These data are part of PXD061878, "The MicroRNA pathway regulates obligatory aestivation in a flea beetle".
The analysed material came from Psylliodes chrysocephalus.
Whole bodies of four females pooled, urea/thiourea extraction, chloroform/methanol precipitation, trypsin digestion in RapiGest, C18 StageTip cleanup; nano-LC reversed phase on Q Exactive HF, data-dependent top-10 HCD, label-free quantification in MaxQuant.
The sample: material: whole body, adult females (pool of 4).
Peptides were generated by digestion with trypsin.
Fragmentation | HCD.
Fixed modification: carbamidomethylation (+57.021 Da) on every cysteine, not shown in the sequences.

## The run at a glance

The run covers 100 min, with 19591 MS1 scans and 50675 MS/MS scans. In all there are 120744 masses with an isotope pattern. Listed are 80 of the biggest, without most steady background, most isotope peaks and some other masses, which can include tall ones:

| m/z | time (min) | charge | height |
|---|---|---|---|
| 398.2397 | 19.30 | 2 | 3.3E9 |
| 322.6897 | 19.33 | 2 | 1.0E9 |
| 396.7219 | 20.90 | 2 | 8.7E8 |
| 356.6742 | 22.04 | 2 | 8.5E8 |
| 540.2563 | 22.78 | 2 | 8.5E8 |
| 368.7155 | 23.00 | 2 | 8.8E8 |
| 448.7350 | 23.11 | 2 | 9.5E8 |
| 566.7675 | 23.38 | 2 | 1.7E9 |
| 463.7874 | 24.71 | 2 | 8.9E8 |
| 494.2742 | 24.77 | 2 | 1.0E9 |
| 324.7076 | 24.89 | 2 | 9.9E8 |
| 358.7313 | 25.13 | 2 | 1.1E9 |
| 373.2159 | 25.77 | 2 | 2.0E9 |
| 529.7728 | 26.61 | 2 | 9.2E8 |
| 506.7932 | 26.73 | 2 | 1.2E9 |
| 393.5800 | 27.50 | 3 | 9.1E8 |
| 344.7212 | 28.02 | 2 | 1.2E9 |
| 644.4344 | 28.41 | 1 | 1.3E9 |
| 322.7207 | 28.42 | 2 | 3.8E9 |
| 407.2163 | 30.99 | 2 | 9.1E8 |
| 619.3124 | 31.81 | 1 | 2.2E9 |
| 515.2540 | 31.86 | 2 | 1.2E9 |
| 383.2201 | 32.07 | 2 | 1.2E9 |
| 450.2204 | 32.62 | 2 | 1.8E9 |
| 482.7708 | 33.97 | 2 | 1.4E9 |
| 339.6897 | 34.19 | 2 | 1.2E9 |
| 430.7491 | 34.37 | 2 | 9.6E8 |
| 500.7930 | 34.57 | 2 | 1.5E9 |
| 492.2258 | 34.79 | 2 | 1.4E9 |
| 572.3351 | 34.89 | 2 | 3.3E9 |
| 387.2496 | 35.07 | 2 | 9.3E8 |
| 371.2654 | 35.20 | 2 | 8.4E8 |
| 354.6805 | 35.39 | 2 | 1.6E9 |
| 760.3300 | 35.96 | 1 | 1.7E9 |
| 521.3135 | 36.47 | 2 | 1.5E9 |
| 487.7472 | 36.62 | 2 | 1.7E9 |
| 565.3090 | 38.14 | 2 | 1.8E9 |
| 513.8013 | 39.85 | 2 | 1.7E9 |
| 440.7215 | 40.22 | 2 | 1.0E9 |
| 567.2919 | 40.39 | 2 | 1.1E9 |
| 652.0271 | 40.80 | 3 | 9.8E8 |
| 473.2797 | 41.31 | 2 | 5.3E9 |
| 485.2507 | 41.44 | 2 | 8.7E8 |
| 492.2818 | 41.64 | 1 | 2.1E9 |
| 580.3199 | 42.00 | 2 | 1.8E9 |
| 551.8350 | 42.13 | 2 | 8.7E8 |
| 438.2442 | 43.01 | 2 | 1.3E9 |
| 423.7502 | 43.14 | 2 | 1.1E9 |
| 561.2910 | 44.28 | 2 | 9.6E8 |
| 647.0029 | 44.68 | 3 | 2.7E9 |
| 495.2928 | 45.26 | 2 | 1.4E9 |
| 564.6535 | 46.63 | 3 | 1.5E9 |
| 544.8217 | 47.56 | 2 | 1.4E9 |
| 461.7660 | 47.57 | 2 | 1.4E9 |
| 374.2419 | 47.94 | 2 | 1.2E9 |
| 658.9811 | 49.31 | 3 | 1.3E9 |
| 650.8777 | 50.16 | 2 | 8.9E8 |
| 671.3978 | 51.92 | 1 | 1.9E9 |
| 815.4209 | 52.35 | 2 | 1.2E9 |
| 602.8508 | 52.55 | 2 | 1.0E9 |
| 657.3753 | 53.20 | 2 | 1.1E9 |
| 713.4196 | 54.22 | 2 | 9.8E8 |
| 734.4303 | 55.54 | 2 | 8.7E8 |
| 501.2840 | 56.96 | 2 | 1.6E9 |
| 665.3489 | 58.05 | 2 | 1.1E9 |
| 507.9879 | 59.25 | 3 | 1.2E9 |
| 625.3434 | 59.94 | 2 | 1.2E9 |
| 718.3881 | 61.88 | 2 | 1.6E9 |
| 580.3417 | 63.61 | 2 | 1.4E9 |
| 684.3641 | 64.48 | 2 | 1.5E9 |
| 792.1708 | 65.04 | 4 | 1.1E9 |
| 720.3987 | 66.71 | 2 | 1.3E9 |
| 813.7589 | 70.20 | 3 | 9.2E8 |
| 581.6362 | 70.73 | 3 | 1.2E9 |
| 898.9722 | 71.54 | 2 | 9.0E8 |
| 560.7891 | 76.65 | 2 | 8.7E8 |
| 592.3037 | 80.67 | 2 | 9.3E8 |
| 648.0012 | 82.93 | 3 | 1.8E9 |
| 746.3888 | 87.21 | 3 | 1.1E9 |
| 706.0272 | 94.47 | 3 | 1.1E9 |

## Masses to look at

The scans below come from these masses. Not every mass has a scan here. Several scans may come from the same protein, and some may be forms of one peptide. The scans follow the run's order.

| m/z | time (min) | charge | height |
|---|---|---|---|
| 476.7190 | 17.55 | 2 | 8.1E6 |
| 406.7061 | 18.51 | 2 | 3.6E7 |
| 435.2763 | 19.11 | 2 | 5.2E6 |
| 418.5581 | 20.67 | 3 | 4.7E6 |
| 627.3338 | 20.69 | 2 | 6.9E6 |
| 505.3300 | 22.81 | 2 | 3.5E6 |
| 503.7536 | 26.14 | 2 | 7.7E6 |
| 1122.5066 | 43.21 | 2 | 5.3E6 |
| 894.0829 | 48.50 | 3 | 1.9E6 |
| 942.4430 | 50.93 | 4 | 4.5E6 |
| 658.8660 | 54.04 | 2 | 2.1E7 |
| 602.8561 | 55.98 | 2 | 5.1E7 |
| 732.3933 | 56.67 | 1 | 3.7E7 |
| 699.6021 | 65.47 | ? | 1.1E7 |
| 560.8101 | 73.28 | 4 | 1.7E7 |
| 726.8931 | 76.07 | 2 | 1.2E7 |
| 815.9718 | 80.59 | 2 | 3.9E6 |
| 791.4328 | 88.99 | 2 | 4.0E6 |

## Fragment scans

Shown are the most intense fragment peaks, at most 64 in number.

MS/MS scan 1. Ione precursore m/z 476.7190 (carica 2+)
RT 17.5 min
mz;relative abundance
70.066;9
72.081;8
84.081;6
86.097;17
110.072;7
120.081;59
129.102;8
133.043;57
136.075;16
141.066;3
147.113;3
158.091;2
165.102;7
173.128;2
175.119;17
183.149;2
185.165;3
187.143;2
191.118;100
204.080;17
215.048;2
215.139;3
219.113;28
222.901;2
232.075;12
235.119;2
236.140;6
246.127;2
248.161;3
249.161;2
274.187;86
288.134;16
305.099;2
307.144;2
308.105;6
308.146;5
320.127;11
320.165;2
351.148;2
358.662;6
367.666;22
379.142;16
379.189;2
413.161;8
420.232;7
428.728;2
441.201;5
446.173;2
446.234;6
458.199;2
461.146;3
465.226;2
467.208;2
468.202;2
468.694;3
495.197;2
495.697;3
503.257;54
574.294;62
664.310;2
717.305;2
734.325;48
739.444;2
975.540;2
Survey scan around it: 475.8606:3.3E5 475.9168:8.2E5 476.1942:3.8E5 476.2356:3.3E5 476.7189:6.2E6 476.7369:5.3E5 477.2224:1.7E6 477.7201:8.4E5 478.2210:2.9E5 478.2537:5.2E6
Assignments: y1 +R (175.119), y2 +V (274.187), y4 +GD (446.234), y5 +G (503.257), y6 +A (574.294), y7 +C (734.325), y7(2+) (367.666), y8(2+) +F (441.201), b2 +AF (219.113), b3 +C (379.142), y1-NH3 (158.091), y7-NH3 (717.305), y7-H2O(2+) (358.662), a2 (191.118), a3 (351.148), p-NH3(2+) (468.202), internal CA-CO (204.080), internal CA (232.075), internal FC (308.105), imm(V) (72.081), imm(F) (120.081), imm(C(cam)) (133.043)
Best hit: AFCAGGDVR [0.99]

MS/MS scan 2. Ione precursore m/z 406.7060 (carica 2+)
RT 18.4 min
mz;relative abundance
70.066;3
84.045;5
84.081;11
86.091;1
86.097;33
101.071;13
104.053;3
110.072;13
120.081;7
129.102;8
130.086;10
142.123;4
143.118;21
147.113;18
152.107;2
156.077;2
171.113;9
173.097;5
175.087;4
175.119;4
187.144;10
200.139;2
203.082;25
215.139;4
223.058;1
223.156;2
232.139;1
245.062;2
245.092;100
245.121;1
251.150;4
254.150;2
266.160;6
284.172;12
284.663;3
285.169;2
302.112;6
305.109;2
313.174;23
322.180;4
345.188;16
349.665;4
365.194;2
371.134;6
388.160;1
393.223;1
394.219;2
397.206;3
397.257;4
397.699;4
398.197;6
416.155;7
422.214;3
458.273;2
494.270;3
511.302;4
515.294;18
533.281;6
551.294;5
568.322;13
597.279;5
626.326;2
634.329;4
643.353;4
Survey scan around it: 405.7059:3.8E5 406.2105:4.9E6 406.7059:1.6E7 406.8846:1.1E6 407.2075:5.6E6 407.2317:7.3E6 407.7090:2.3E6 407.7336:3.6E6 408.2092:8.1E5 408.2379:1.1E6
Assignments: y1 +K (147.113), y2 +H (284.172), y3 +L (397.257), y4 +N (511.302), y5 +G (568.322), y5(2+) (284.663), b2 +FN[-17.0265] (245.092), b3 +G (302.112), b4 +N (416.155), y1-H2O (129.102), y1-NH3 (130.086), y2-H2O (266.160), y4-NH3 (494.270), y5-NH3 (551.294), a4 (388.160), p-H2O(2+) (397.699), p-NH3(2+) (398.197), internal LH-CO (223.156), internal LH (251.150), internal NLH (365.194), internal GNLH (422.214), imm(K-NH3) (84.081), imm(L/I) (86.097), imm(H) (110.072), imm(F) (120.081)
Best hit: FN[-17.0265]GNLHK [0.70]

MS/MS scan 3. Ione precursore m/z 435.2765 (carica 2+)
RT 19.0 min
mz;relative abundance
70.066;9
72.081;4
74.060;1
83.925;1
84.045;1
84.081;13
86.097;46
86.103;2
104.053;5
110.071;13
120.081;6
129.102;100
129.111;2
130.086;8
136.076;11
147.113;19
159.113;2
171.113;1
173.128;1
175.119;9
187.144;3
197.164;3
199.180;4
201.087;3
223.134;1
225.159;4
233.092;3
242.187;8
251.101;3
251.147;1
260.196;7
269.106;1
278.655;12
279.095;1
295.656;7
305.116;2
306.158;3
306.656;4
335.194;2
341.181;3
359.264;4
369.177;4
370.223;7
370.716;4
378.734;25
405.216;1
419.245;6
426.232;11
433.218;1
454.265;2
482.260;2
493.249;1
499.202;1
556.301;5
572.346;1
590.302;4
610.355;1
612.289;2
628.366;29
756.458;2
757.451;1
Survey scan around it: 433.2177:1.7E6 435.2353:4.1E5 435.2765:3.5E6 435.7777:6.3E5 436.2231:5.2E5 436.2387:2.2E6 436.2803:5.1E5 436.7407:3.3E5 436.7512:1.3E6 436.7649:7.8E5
Assignments: y1 +K (147.113), y2 +L (260.196), y3 +V (359.264), y6 +GPD (628.366), y7 +K (756.458), y7(2+) (378.734), b2 +LK (242.187), b6 (610.355), y1-H2O (129.102), y1-NH3 (130.086), y7-NH3(2+) (370.223), b2-NH3 (225.159), internal GPDV (369.177), imm(P) (70.066), imm(V) (72.081), imm(K-NH3) (84.081), imm(L/I) (86.097)
Best hit: LKGPDVLK [0.95]

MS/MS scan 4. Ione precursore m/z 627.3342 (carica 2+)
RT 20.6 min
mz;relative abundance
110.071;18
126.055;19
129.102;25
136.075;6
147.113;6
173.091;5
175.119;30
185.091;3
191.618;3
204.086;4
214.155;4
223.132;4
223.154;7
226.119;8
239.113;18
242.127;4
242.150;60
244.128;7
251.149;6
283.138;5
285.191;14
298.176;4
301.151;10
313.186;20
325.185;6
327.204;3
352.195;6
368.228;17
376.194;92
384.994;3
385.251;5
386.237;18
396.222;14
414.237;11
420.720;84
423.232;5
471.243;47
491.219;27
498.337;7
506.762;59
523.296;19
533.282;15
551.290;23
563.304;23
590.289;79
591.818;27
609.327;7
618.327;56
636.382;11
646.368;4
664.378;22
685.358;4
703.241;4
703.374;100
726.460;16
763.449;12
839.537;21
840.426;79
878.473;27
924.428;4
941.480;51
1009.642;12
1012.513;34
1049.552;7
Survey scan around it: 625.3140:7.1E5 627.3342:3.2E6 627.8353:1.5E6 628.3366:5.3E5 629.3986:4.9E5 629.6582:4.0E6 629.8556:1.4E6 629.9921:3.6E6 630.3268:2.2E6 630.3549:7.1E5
Assignments: y1 +R (175.119), y3 +SN (376.194), y4 +D (491.219), y5 +V (590.289), y6 +L (703.374), y7 +H (840.426), y7(2+) (420.720), y8 +T (941.480), y8(2+) (471.243), y9 +A (1012.513), y9(2+) (506.762), y10(2+) +I (563.304), y11(2+) +G (591.818), b3 +AGI (242.150), b4 +A (313.186), b5 +T (414.237), b6 +H (551.290), b7 +L (664.378), b8 +V (763.449), b9 +D (878.473), y6-H2O (685.358), b5-H2O (396.222), b6-H2O (533.282), b7-H2O (646.368), a3 (214.155), a4 (285.191), a5 (386.237), a6 (523.296), a7 (636.382), p-H2O(2+) (618.327), internal AT (173.091), internal HL-CO (223.154), internal TH (239.113), internal HL (251.149), internal IATH (423.232), imm(H) (110.071)
Best hit: AGIATHLVDSNR [0.99]

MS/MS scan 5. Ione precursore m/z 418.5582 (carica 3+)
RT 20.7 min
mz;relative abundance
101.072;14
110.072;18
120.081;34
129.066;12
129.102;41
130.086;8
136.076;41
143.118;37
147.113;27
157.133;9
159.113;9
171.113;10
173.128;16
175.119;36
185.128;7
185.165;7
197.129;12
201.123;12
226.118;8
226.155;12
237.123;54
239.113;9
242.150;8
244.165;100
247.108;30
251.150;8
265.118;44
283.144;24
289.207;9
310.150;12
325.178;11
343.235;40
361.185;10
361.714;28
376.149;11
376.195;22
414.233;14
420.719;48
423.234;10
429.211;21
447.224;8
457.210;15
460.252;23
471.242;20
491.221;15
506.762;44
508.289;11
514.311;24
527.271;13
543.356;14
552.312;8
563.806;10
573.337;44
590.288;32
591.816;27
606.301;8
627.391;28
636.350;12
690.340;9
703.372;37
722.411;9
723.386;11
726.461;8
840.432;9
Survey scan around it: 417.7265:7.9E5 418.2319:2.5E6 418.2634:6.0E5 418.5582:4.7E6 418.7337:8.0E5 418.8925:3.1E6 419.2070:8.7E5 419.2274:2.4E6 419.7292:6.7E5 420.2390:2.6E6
The same neutral mass as scan 4, in a different charge state and at about the same time. Recurring here: that scan's y4, y5, y6, y7, y7(2+), y8(2+), y9(2+) and y11(2+).
Assignments: y1 +R (175.119), y3 +SN (376.195), y4 +D (491.221), y5 +V (590.288), y6 +L (703.372), y7 +H (840.432), y7(2+) (420.719), y8(2+) +T (471.242), y9(2+) +A (506.762), y11(2+) +GI (591.816), b2 +AG (129.066), b3 +I (242.150), b5 +AT (414.233), a2 (101.072), internal ATH (310.150), internal IATH (423.234), imm(H) (110.072)
Best hit: AGIATHLVDSNR [0.99]

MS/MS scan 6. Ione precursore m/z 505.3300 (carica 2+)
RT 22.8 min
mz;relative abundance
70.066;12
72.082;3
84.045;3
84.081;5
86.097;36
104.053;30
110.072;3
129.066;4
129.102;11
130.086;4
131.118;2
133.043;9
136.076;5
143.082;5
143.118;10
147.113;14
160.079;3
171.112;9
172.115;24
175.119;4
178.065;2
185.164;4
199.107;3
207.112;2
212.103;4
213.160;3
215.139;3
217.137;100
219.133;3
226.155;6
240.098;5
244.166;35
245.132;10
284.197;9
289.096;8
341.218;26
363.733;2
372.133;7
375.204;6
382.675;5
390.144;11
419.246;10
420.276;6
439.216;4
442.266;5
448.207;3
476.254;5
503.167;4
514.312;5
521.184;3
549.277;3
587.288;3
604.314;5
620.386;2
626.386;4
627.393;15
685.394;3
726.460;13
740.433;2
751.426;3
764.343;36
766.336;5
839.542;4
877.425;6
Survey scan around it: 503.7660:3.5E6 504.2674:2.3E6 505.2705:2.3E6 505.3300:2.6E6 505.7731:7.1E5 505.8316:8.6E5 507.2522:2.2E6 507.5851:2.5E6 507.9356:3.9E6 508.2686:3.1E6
Assignments: y1 +K (147.113), y2 +P (244.166), y4 +NR (514.312), y5 +L (627.393), y6 +V (726.460), y6(2+) (363.733), y7 +I (839.542), y7(2+) (420.276), b2 +GI (171.112), b3 +I (284.197), y1-H2O (129.102), y1-NH3 (130.086), y2-H2O (226.155), a2 (143.118), imm(P) (70.066), imm(V) (72.082), imm(K-NH3) (84.081), imm(L/I) (86.097)
Best hit: GIIVLNRPK [0.99]
Probably co-isolated: DGPNALTPPK/2 at m/z 505.27, with y3 (341.218), y4 (442.266), y6 (626.386), y7 (740.433)

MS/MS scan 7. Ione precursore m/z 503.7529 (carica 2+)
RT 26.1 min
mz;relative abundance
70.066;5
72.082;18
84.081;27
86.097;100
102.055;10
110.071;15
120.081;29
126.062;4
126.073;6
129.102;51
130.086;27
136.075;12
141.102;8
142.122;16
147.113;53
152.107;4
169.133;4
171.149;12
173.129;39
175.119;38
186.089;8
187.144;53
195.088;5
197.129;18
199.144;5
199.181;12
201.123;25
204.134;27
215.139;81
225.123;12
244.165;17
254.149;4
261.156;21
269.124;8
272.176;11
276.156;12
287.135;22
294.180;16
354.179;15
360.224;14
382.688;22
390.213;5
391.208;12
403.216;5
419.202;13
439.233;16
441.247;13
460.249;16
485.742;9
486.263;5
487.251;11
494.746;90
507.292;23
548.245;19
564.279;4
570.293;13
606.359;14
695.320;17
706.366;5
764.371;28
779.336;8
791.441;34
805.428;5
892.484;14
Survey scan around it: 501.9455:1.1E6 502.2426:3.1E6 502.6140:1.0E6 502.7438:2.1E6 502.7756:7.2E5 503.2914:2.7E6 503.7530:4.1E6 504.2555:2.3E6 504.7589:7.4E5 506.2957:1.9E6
Assignments: y1 +K (147.113), y2 +F (294.180), y3 +F (441.247), y4 +E (570.293), y5(2+) +H (354.179), y6 +G (764.371), y6(2+) (382.688), y7(2+) +L (439.233), y1-H2O (129.102), y1-NH3 (130.086), b2-H2O (225.123), b4-H2O (419.202), b5-H2O (548.245), b6-H2O (695.320), a1 (102.055), a2 (215.139), p-H2O(2+) (494.746), internal GH (195.088), imm(K-NH3) (84.081), imm(L/I) (86.097), imm(H) (110.071), imm(F) (120.081)
Best hit: ELGHEFFK [0.99]
Probably co-isolated: LTGQVFVGGK/2 at m/z 503.29, with y2 (204.134), y3 (261.156), y4 (360.224), y5 (507.292), y6 (606.359), y8 (791.441), y9 (892.484)

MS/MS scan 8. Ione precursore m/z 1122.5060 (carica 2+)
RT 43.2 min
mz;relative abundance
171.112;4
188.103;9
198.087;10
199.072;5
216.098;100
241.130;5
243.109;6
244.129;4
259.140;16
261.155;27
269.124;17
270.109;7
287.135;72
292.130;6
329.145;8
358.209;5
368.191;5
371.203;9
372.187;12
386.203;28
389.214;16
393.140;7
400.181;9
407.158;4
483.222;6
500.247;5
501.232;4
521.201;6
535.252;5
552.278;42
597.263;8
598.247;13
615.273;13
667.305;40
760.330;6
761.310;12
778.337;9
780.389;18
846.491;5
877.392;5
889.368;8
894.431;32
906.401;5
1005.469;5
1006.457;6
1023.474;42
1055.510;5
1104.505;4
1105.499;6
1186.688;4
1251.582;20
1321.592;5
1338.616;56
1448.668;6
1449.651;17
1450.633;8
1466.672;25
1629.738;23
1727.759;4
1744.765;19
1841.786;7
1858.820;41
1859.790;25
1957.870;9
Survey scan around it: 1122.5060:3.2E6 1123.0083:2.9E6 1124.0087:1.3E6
Assignments: y2 +NK (261.155), y3 +Q (389.214), y4 +Y (552.278), y5 +D (667.305), y6 +L (780.389), y7 +N (894.431), y8 +E (1023.474), y10 +EV (1251.582), y11 +S (1338.616), y12 +Q (1466.672), y13 +Y (1629.738), y14 +D (1744.765), y15 +N (1858.820), y16 +V (1957.870), b2 +NT (216.098), b3 +A (287.135), b4 +V (386.203), b5 +N (500.247), b6 +D (615.273), b7 +Y (778.337), b8 +Q (906.401), y2-NH3 (244.129), y3-H2O (371.203), y3-NH3 (372.187), y4-NH3 (535.252), y8-H2O (1005.469), y11-NH3 (1321.592), y12-H2O (1448.668), y12-NH3 (1449.651), y15-NH3 (1841.786), b2-H2O (198.087), b2-NH3 (199.072), b3-H2O (269.124), b3-NH3 (270.109), b4-H2O (368.191), b5-NH3 (483.222), b6-H2O (597.263), b6-NH3 (598.247), b7-H2O (760.330), b7-NH3 (761.310), b8-NH3 (889.368), a2 (188.103), a3 (259.140), a4 (358.209), internal AV (171.112), internal QN (243.109), internal YQ (292.130), internal VND (329.145), internal NDY (393.140), internal AVND (400.181), internal DYQ (407.158), internal NDYQ (521.201)
Best hit: NTAVNDYQSEVENLDYQNK [0.50]; NTAVNDYQSEVENIDYQNK [0.50]
I/L variants: identical fragment masses.

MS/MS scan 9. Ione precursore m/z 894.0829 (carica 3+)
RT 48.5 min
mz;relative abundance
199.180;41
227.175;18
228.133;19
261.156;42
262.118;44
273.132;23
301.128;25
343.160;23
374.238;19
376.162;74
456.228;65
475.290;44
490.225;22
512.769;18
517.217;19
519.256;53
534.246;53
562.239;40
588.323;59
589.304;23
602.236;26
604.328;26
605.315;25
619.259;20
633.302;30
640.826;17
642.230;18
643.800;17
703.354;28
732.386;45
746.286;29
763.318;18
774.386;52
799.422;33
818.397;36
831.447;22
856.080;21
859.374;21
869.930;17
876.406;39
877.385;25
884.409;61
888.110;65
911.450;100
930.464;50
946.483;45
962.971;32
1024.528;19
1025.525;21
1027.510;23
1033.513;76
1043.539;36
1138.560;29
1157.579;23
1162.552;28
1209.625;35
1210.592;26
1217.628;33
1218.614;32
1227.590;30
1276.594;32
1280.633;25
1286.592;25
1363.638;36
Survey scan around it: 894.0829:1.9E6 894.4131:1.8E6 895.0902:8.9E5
Assignments: y2 +NK (261.156), y3 +L (374.238), y4 +T (475.290), y5 +E (604.328), y6 +Q (732.386), y7 +V (831.447), y8 +D (946.483), y9 +S (1033.513), y10 +E (1162.552), y11 +N (1276.594), y12 +S (1363.638), b7 (799.422), b8 +M (930.464), b9 +L (1043.539), b10 +N (1157.579), b9-H2O (1025.525), b15-NH3(2+) (859.374), internal DVQ (343.160)
Best hit: LKDLEEAMLNCSNESDVQETLNK [0.99]
Probably co-isolated: LLNNGDKWESEIAANIHADHLYR/3 at m/z 893.78, with b2 (227.175), y4 (588.323), y5 (703.354), y6 (774.386), y7 (911.450), y8 (1024.528), b11 (1286.592)

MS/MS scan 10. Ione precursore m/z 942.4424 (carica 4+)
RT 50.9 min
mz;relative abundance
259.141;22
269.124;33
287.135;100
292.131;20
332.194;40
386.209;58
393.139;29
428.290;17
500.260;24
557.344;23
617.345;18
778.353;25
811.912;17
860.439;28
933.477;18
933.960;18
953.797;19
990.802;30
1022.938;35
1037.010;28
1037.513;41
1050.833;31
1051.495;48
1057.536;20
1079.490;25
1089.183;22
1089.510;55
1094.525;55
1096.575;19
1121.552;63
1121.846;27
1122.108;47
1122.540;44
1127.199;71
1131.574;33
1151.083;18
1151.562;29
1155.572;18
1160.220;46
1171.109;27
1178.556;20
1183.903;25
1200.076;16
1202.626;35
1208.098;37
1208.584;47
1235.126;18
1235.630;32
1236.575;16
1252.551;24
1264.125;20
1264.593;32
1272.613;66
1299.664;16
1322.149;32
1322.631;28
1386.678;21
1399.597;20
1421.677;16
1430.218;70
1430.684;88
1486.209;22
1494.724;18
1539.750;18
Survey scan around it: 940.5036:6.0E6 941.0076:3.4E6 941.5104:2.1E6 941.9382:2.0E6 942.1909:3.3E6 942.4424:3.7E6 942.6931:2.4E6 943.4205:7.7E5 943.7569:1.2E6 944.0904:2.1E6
Assignments: y3 +GQK (332.194), y5 +WV (617.345), y7 +NE (860.439), y10 +GTI (1131.574), y11 +A (1202.626), y14 +EHA (1539.750), y18(2+) (1037.010), y19(2+) +D (1094.525), y20(2+) +I (1151.083), y21(2+) +N (1208.098), y22(2+) +E (1272.613), y23(2+) +V (1322.149), y24(2+) +E (1386.678), y25(2+) +S (1430.218), y25(3+) (953.797), y27(3+) +YQ (1050.833), y28(3+) +D (1089.183), y29(3+) +N (1127.199), y30(3+) +V (1160.220), y31(3+) +A (1183.903), b3 +NTA (287.135), b4 +V (386.209), b5 +N (500.260), b7 +DY (778.353), y9-NH3 (1057.536), y22-NH3(2+) (1264.125), y25-NH3(2+) (1421.677), b3-H2O (269.124), a3 (259.141), internal YQ (292.131), y18(2+) isotope (1037.513), y28(3+) isotope (1089.510)
Best hit: NTAVNDYQSEVENIDYQNKEHAAGTINEWVGQK with an M+2 precursor [0.95]

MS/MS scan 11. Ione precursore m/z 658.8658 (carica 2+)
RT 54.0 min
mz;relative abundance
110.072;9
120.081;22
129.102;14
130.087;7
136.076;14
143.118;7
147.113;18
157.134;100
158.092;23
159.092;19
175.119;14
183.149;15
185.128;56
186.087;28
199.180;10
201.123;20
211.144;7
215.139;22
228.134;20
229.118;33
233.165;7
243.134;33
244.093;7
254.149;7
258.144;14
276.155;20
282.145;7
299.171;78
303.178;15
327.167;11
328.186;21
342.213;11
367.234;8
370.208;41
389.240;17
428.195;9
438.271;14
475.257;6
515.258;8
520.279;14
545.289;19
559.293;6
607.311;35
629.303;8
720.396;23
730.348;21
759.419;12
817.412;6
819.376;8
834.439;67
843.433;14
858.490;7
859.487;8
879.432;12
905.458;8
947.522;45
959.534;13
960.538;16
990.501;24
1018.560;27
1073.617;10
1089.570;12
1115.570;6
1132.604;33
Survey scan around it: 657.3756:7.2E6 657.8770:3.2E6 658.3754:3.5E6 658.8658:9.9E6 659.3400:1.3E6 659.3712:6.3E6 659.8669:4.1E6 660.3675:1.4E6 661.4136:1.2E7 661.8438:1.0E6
Assignments: y1 +K (147.113), y2 +E (276.155), y3 +I (389.240), y4 +M (520.279), y5 +S (607.311), y6 +L (720.396), y7 +N (834.439), y8 +L (947.522), y9 +A (1018.560), y10 +N (1132.604), b2 +AL (185.128), b3 +N (299.171), b4 +A (370.208), y1-H2O (129.102), y1-NH3 (130.087), y2-H2O (258.144), y7-NH3 (817.412), y10-NH3 (1115.570), b3-NH3 (282.145), a2 (157.134), a4 (342.213), internal NA-CO (158.092), internal NA (186.087), internal LS (201.123), internal IE-CO (215.139), internal LN (228.134), internal IE (243.134)
Best hit: ALNALNLSMIEK [0.99]

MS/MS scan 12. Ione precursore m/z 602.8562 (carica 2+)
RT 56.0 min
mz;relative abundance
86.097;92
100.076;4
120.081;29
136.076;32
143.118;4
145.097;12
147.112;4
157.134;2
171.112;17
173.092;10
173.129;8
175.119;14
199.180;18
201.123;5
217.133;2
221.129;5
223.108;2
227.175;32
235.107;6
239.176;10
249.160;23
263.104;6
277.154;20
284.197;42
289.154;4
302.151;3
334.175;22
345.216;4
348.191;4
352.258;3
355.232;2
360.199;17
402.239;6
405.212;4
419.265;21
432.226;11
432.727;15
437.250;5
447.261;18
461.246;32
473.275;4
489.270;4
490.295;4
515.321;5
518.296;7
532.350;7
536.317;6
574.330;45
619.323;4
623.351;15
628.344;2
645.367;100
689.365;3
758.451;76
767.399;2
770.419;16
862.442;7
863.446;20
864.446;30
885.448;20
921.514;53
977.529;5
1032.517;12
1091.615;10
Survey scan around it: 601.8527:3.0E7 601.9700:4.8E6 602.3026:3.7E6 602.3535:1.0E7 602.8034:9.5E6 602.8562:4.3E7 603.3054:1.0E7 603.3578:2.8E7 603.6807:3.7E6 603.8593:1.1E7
Assignments: y1 +R (175.119), y3 +GQ (360.199), y4 +T (461.246), y5 +L (574.330), y6 +A (645.367), y7 +L (758.451), y8 +Y (921.514), y10 +GL (1091.615), b2 +LG (171.112), b3 +L (284.197), b4 +Y (447.261), y6-NH3 (628.344), a2 (143.118), a4 (419.265), internal LY-CO (249.160), internal LY (277.154), internal GLY (334.175), internal YLA (348.191), imm(L/I) (86.097), imm(Y) (136.076)
Best hit: LGLYLALTGQR [0.99]

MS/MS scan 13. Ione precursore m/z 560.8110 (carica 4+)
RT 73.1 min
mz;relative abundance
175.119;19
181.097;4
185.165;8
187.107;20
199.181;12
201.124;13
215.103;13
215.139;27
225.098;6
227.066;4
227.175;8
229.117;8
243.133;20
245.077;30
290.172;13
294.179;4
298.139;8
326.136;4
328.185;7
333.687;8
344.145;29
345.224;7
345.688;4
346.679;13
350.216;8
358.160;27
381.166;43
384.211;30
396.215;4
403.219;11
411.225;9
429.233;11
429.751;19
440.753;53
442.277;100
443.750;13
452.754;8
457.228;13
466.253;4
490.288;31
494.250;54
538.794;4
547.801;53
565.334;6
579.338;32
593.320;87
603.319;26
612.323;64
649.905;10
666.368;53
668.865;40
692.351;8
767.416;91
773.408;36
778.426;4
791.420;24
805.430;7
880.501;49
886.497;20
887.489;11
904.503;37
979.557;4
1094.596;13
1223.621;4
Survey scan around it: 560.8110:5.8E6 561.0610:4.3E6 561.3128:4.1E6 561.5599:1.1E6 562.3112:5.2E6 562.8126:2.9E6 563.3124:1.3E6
Assignments: y1 +R (175.119), y3 +AV (345.224), y4 +P (442.277), y5 +H (579.338), y5(2+) (290.172), y6 +S (666.368), y6(2+) (333.687), y7 +T (767.416), y7(2+) (384.211), y8 +L (880.501), y8(2+) (440.753), y9(2+) +V (490.288), y10 +D (1094.596), y10(2+) (547.801), y11(2+) +E (612.323), y12(2+) +I (668.865), b3 +GWH (381.166), b4 +I (494.250), b5 +V (593.320), b6(2+) +P (345.688), b7 +T (791.420), b7(2+) (396.215), b8 +I (904.503), b8(2+) (452.754), y10-H2O(2+) (538.794), y11-H2O(2+) (603.319), b7-H2O (773.408), b8-H2O (886.497), b8-H2O(2+) (443.750), a4 (466.253), internal DV-CO (187.107), internal II-CO (199.181), internal DV (215.103), internal TI (215.139), internal SH (225.098), internal ED-H2O (227.066), internal II (227.175), internal IE (243.133), internal ED (245.077), internal EDV-H2O (326.136), internal DVL (328.185), internal EDV (344.145), internal HIV (350.216), internal IED (358.160), internal DVLT (429.233), internal IEDV (457.228)
Best hit: GWHIVPTIIEDVLTSHPAVR [0.99]

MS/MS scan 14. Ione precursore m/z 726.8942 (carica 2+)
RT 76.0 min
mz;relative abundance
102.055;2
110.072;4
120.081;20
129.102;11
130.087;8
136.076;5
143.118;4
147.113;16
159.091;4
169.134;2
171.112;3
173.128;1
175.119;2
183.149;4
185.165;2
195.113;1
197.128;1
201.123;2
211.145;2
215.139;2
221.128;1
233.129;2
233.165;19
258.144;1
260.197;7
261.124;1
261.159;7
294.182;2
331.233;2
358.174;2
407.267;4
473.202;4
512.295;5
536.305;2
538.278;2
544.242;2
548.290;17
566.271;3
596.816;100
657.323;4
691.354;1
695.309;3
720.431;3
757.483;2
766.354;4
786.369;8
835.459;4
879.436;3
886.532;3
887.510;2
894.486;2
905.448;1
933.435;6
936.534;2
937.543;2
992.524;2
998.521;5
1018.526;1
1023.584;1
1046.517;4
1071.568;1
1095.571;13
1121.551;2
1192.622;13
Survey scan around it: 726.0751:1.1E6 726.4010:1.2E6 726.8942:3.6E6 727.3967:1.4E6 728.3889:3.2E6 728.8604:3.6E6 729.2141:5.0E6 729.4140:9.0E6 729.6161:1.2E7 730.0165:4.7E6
Assignments: y1 +K (147.113), y2 +L (260.197), y3 +F (407.267), y4 +E (536.305), y6 +AI (720.431), y7 +D (835.459), y8 +Y (998.521), y9 +P (1095.571), y9(2+) (548.290), y10 +P (1192.622), y10(2+) (596.816), b2 +FL (261.159), b9 (1046.517), y1-H2O (129.102), y1-NH3 (130.087), a2 (233.165), a9 (1018.526), internal LP-CO (183.149), internal PP (195.113), internal LP (211.145), internal PY-CO (233.129), internal PY (261.124), internal PPY (358.174), internal PPYD (473.202), internal PPYDA (544.242), internal PPYDAI (657.323), imm(E) (102.055), imm(F) (120.081), imm(Y) (136.076)
Best hit: FLPPYDAIEFLK [0.99]

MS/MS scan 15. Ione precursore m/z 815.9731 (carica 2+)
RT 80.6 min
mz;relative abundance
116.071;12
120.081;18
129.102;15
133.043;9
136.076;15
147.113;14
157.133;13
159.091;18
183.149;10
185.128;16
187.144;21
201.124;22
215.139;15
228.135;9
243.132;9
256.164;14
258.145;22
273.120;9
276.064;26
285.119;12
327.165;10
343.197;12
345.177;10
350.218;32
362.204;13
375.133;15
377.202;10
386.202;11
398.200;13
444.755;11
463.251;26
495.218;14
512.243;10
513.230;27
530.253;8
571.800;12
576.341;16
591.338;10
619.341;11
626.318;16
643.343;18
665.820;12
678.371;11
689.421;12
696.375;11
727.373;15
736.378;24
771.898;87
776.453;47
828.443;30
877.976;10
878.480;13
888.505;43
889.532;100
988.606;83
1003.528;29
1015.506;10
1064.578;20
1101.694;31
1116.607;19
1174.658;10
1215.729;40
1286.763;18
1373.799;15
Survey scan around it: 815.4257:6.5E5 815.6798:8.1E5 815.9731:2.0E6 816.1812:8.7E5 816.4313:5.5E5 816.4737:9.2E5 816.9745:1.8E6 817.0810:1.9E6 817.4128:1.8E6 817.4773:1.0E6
Assignments: y1 +K (147.113), y4 +SGA (362.204), y5 +T (463.251), y6 +L (576.341), y7 +L (689.421), y8 +S (776.453), y9 +L (889.532), y10 +V (988.606), y11 +L (1101.694), y12 +N (1215.729), y13 +A (1286.763), y14 +S (1373.799), b3 +SGL (258.145), b4 +S (345.177), b6 +AN (530.253), b7 +L (643.343), y1-H2O (129.102), y2-NH3 (201.124), b4-H2O (327.165), b5-H2O (398.200), b6-H2O (512.243), b6-NH3 (513.230), b7-NH3 (626.318), internal LT-CO (187.144), internal LT (215.139), internal NL (228.135), internal SAN (273.120), internal LSAN (386.202)
Best hit: SGLSANLVLSLLTSGAK [0.99]

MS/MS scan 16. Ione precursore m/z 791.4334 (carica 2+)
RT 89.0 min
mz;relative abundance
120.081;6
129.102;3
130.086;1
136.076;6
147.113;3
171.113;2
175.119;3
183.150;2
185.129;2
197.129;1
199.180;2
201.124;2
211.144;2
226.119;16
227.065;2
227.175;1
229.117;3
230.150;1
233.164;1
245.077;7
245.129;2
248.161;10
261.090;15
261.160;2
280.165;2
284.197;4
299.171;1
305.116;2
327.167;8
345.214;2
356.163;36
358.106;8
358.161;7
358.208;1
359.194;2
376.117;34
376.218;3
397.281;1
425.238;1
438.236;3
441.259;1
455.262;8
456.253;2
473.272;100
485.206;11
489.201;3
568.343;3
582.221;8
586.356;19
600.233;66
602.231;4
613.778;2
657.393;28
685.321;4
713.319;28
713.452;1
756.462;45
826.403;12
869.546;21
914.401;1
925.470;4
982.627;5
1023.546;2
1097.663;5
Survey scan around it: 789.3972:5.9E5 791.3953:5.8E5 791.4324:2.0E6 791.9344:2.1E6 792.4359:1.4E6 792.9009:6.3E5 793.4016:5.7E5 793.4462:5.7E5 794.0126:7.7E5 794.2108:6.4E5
Assignments: y1 +K (147.113), y2 +T (248.161), y3 +Q (376.218), y4 +P (473.272), y5 +L (586.356), y6 +A (657.393), y7 +V (756.462), y8 +I (869.546), y9 +L (982.627), y10 +D (1097.663), b3 +[-17.0265]-QLM (356.163), b4 +E (485.206), b5 +D (600.233), b6 +L (713.319), b7 +I (826.403), b8 +V (925.470), y1-H2O (129.102), y1-NH3 (130.086), y2-H2O (230.150), y3-H2O (358.208), y3-NH3 (359.194), y4-H2O (455.262), y5-H2O (568.343), b5-H2O (582.221), a2 (197.129), a6 (685.321), internal VA (171.113), internal LP-CO (183.150), internal AL (185.129), internal LI-CO (199.180), internal DL-CO (201.124), internal LP (211.144), internal PQ (226.119), internal ED-H2O (227.065), internal LI (227.175), internal DL (229.117), internal ED (245.077), internal ME (261.090), internal IVA (284.197), internal PQT (327.167), internal MED-H2O (358.106), internal EDL (358.161), internal MED (376.117), internal LIVA (397.281), internal LMED (489.201)
Best hit: [-17.0265]-QLMEDLIVALPQTK [0.99]

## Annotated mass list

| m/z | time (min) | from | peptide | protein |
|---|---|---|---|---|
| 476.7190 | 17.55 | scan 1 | AFCAGGDVR | 3-hydroxyisobutyryl-CoA hydrolase, mitochondrial (A0A9P0GDW4) |
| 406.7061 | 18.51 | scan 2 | FN[-17.0265]GNLHK (uncertain) | Serpin domain-containing protein (A0A9P0CSX8), if the peptide is right |
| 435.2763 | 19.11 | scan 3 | LKGPDVLK | 3-hydroxyisobutyryl-CoA hydrolase, mitochondrial (A0A9P0GDW4) |
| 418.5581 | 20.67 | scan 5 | AGIATHLVDSNR | 3-hydroxyisobutyryl-CoA hydrolase, mitochondrial (A0A9P0GDW4) |
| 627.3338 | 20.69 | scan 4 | AGIATHLVDSNR | 3-hydroxyisobutyryl-CoA hydrolase, mitochondrial (A0A9P0GDW4) |
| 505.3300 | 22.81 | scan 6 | GIIVLNRPK | 3-hydroxyisobutyryl-CoA hydrolase, mitochondrial (A0A9P0GDW4) |
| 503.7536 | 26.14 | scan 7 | ELGHEFFK | 3-hydroxyisobutyryl-CoA hydrolase, mitochondrial (A0A9P0GDW4) |
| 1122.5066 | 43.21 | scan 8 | NTAVNDYQSEVENLDYQNK (I or L uncertain) | Serpin domain-containing protein (A0A9P0CSX8) |
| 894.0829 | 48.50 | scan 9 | LKDLEEAMLNCSNESDVQETLNK | 3-hydroxyisobutyryl-CoA hydrolase, mitochondrial (A0A9P0GDW4) |
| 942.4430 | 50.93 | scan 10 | NTAVNDYQSEVENIDYQNKEHAAGTINEWVGQK with an M+2 precursor | Serpin domain-containing protein (A0A9P0CSX8) |
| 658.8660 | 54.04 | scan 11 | ALNALNLSMIEK | 3-hydroxyisobutyryl-CoA hydrolase, mitochondrial (A0A9P0GDW4) |
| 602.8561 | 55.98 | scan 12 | LGLYLALTGQR | 3-hydroxyisobutyryl-CoA hydrolase, mitochondrial (A0A9P0GDW4) |
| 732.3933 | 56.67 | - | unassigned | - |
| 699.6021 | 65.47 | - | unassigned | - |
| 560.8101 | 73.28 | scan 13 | GWHIVPTIIEDVLTSHPAVR | Luciferin 4-monooxygenase (A0A9P0GC16) |
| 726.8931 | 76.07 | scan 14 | FLPPYDAIEFLK | Luciferin 4-monooxygenase (A0A9P0GC16) |
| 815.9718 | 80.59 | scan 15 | SGLSANLVLSLLTSGAK | Serpin domain-containing protein (A0A9P0CSX8) |
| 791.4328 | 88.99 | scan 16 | [-17.0265]-QLMEDLIVALPQTK | Luciferin 4-monooxygenase (A0A9P0GC16) |

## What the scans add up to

- Scans 1, 3, 4, 5, 6, 7, 9, 11 and 12: 8 peptides of 3-hydroxyisobutyryl-CoA hydrolase, mitochondrial (PSYICH_LOCUS7937, A0A9P0GDW4). These scans cover residues 42-62, 86-94, 106-113 and 185-238 of its 275 residues.
- Scans 8, 10 and 15: 3 peptides of Serpin domain-containing protein (PSYICH_LOCUS5974, A0A9P0CSX8). These scans cover residues 53-69 and 129-161 of its 389 residues. Scan 2 may belong here too.
- Scans 13, 14 and 16: 3 peptides of Luciferin 4-monooxygenase (PSYICH_LOCUS6318, A0A9P0GC16). These scans cover residues 262-273, 297-310 and 427-446 of its 534 residues.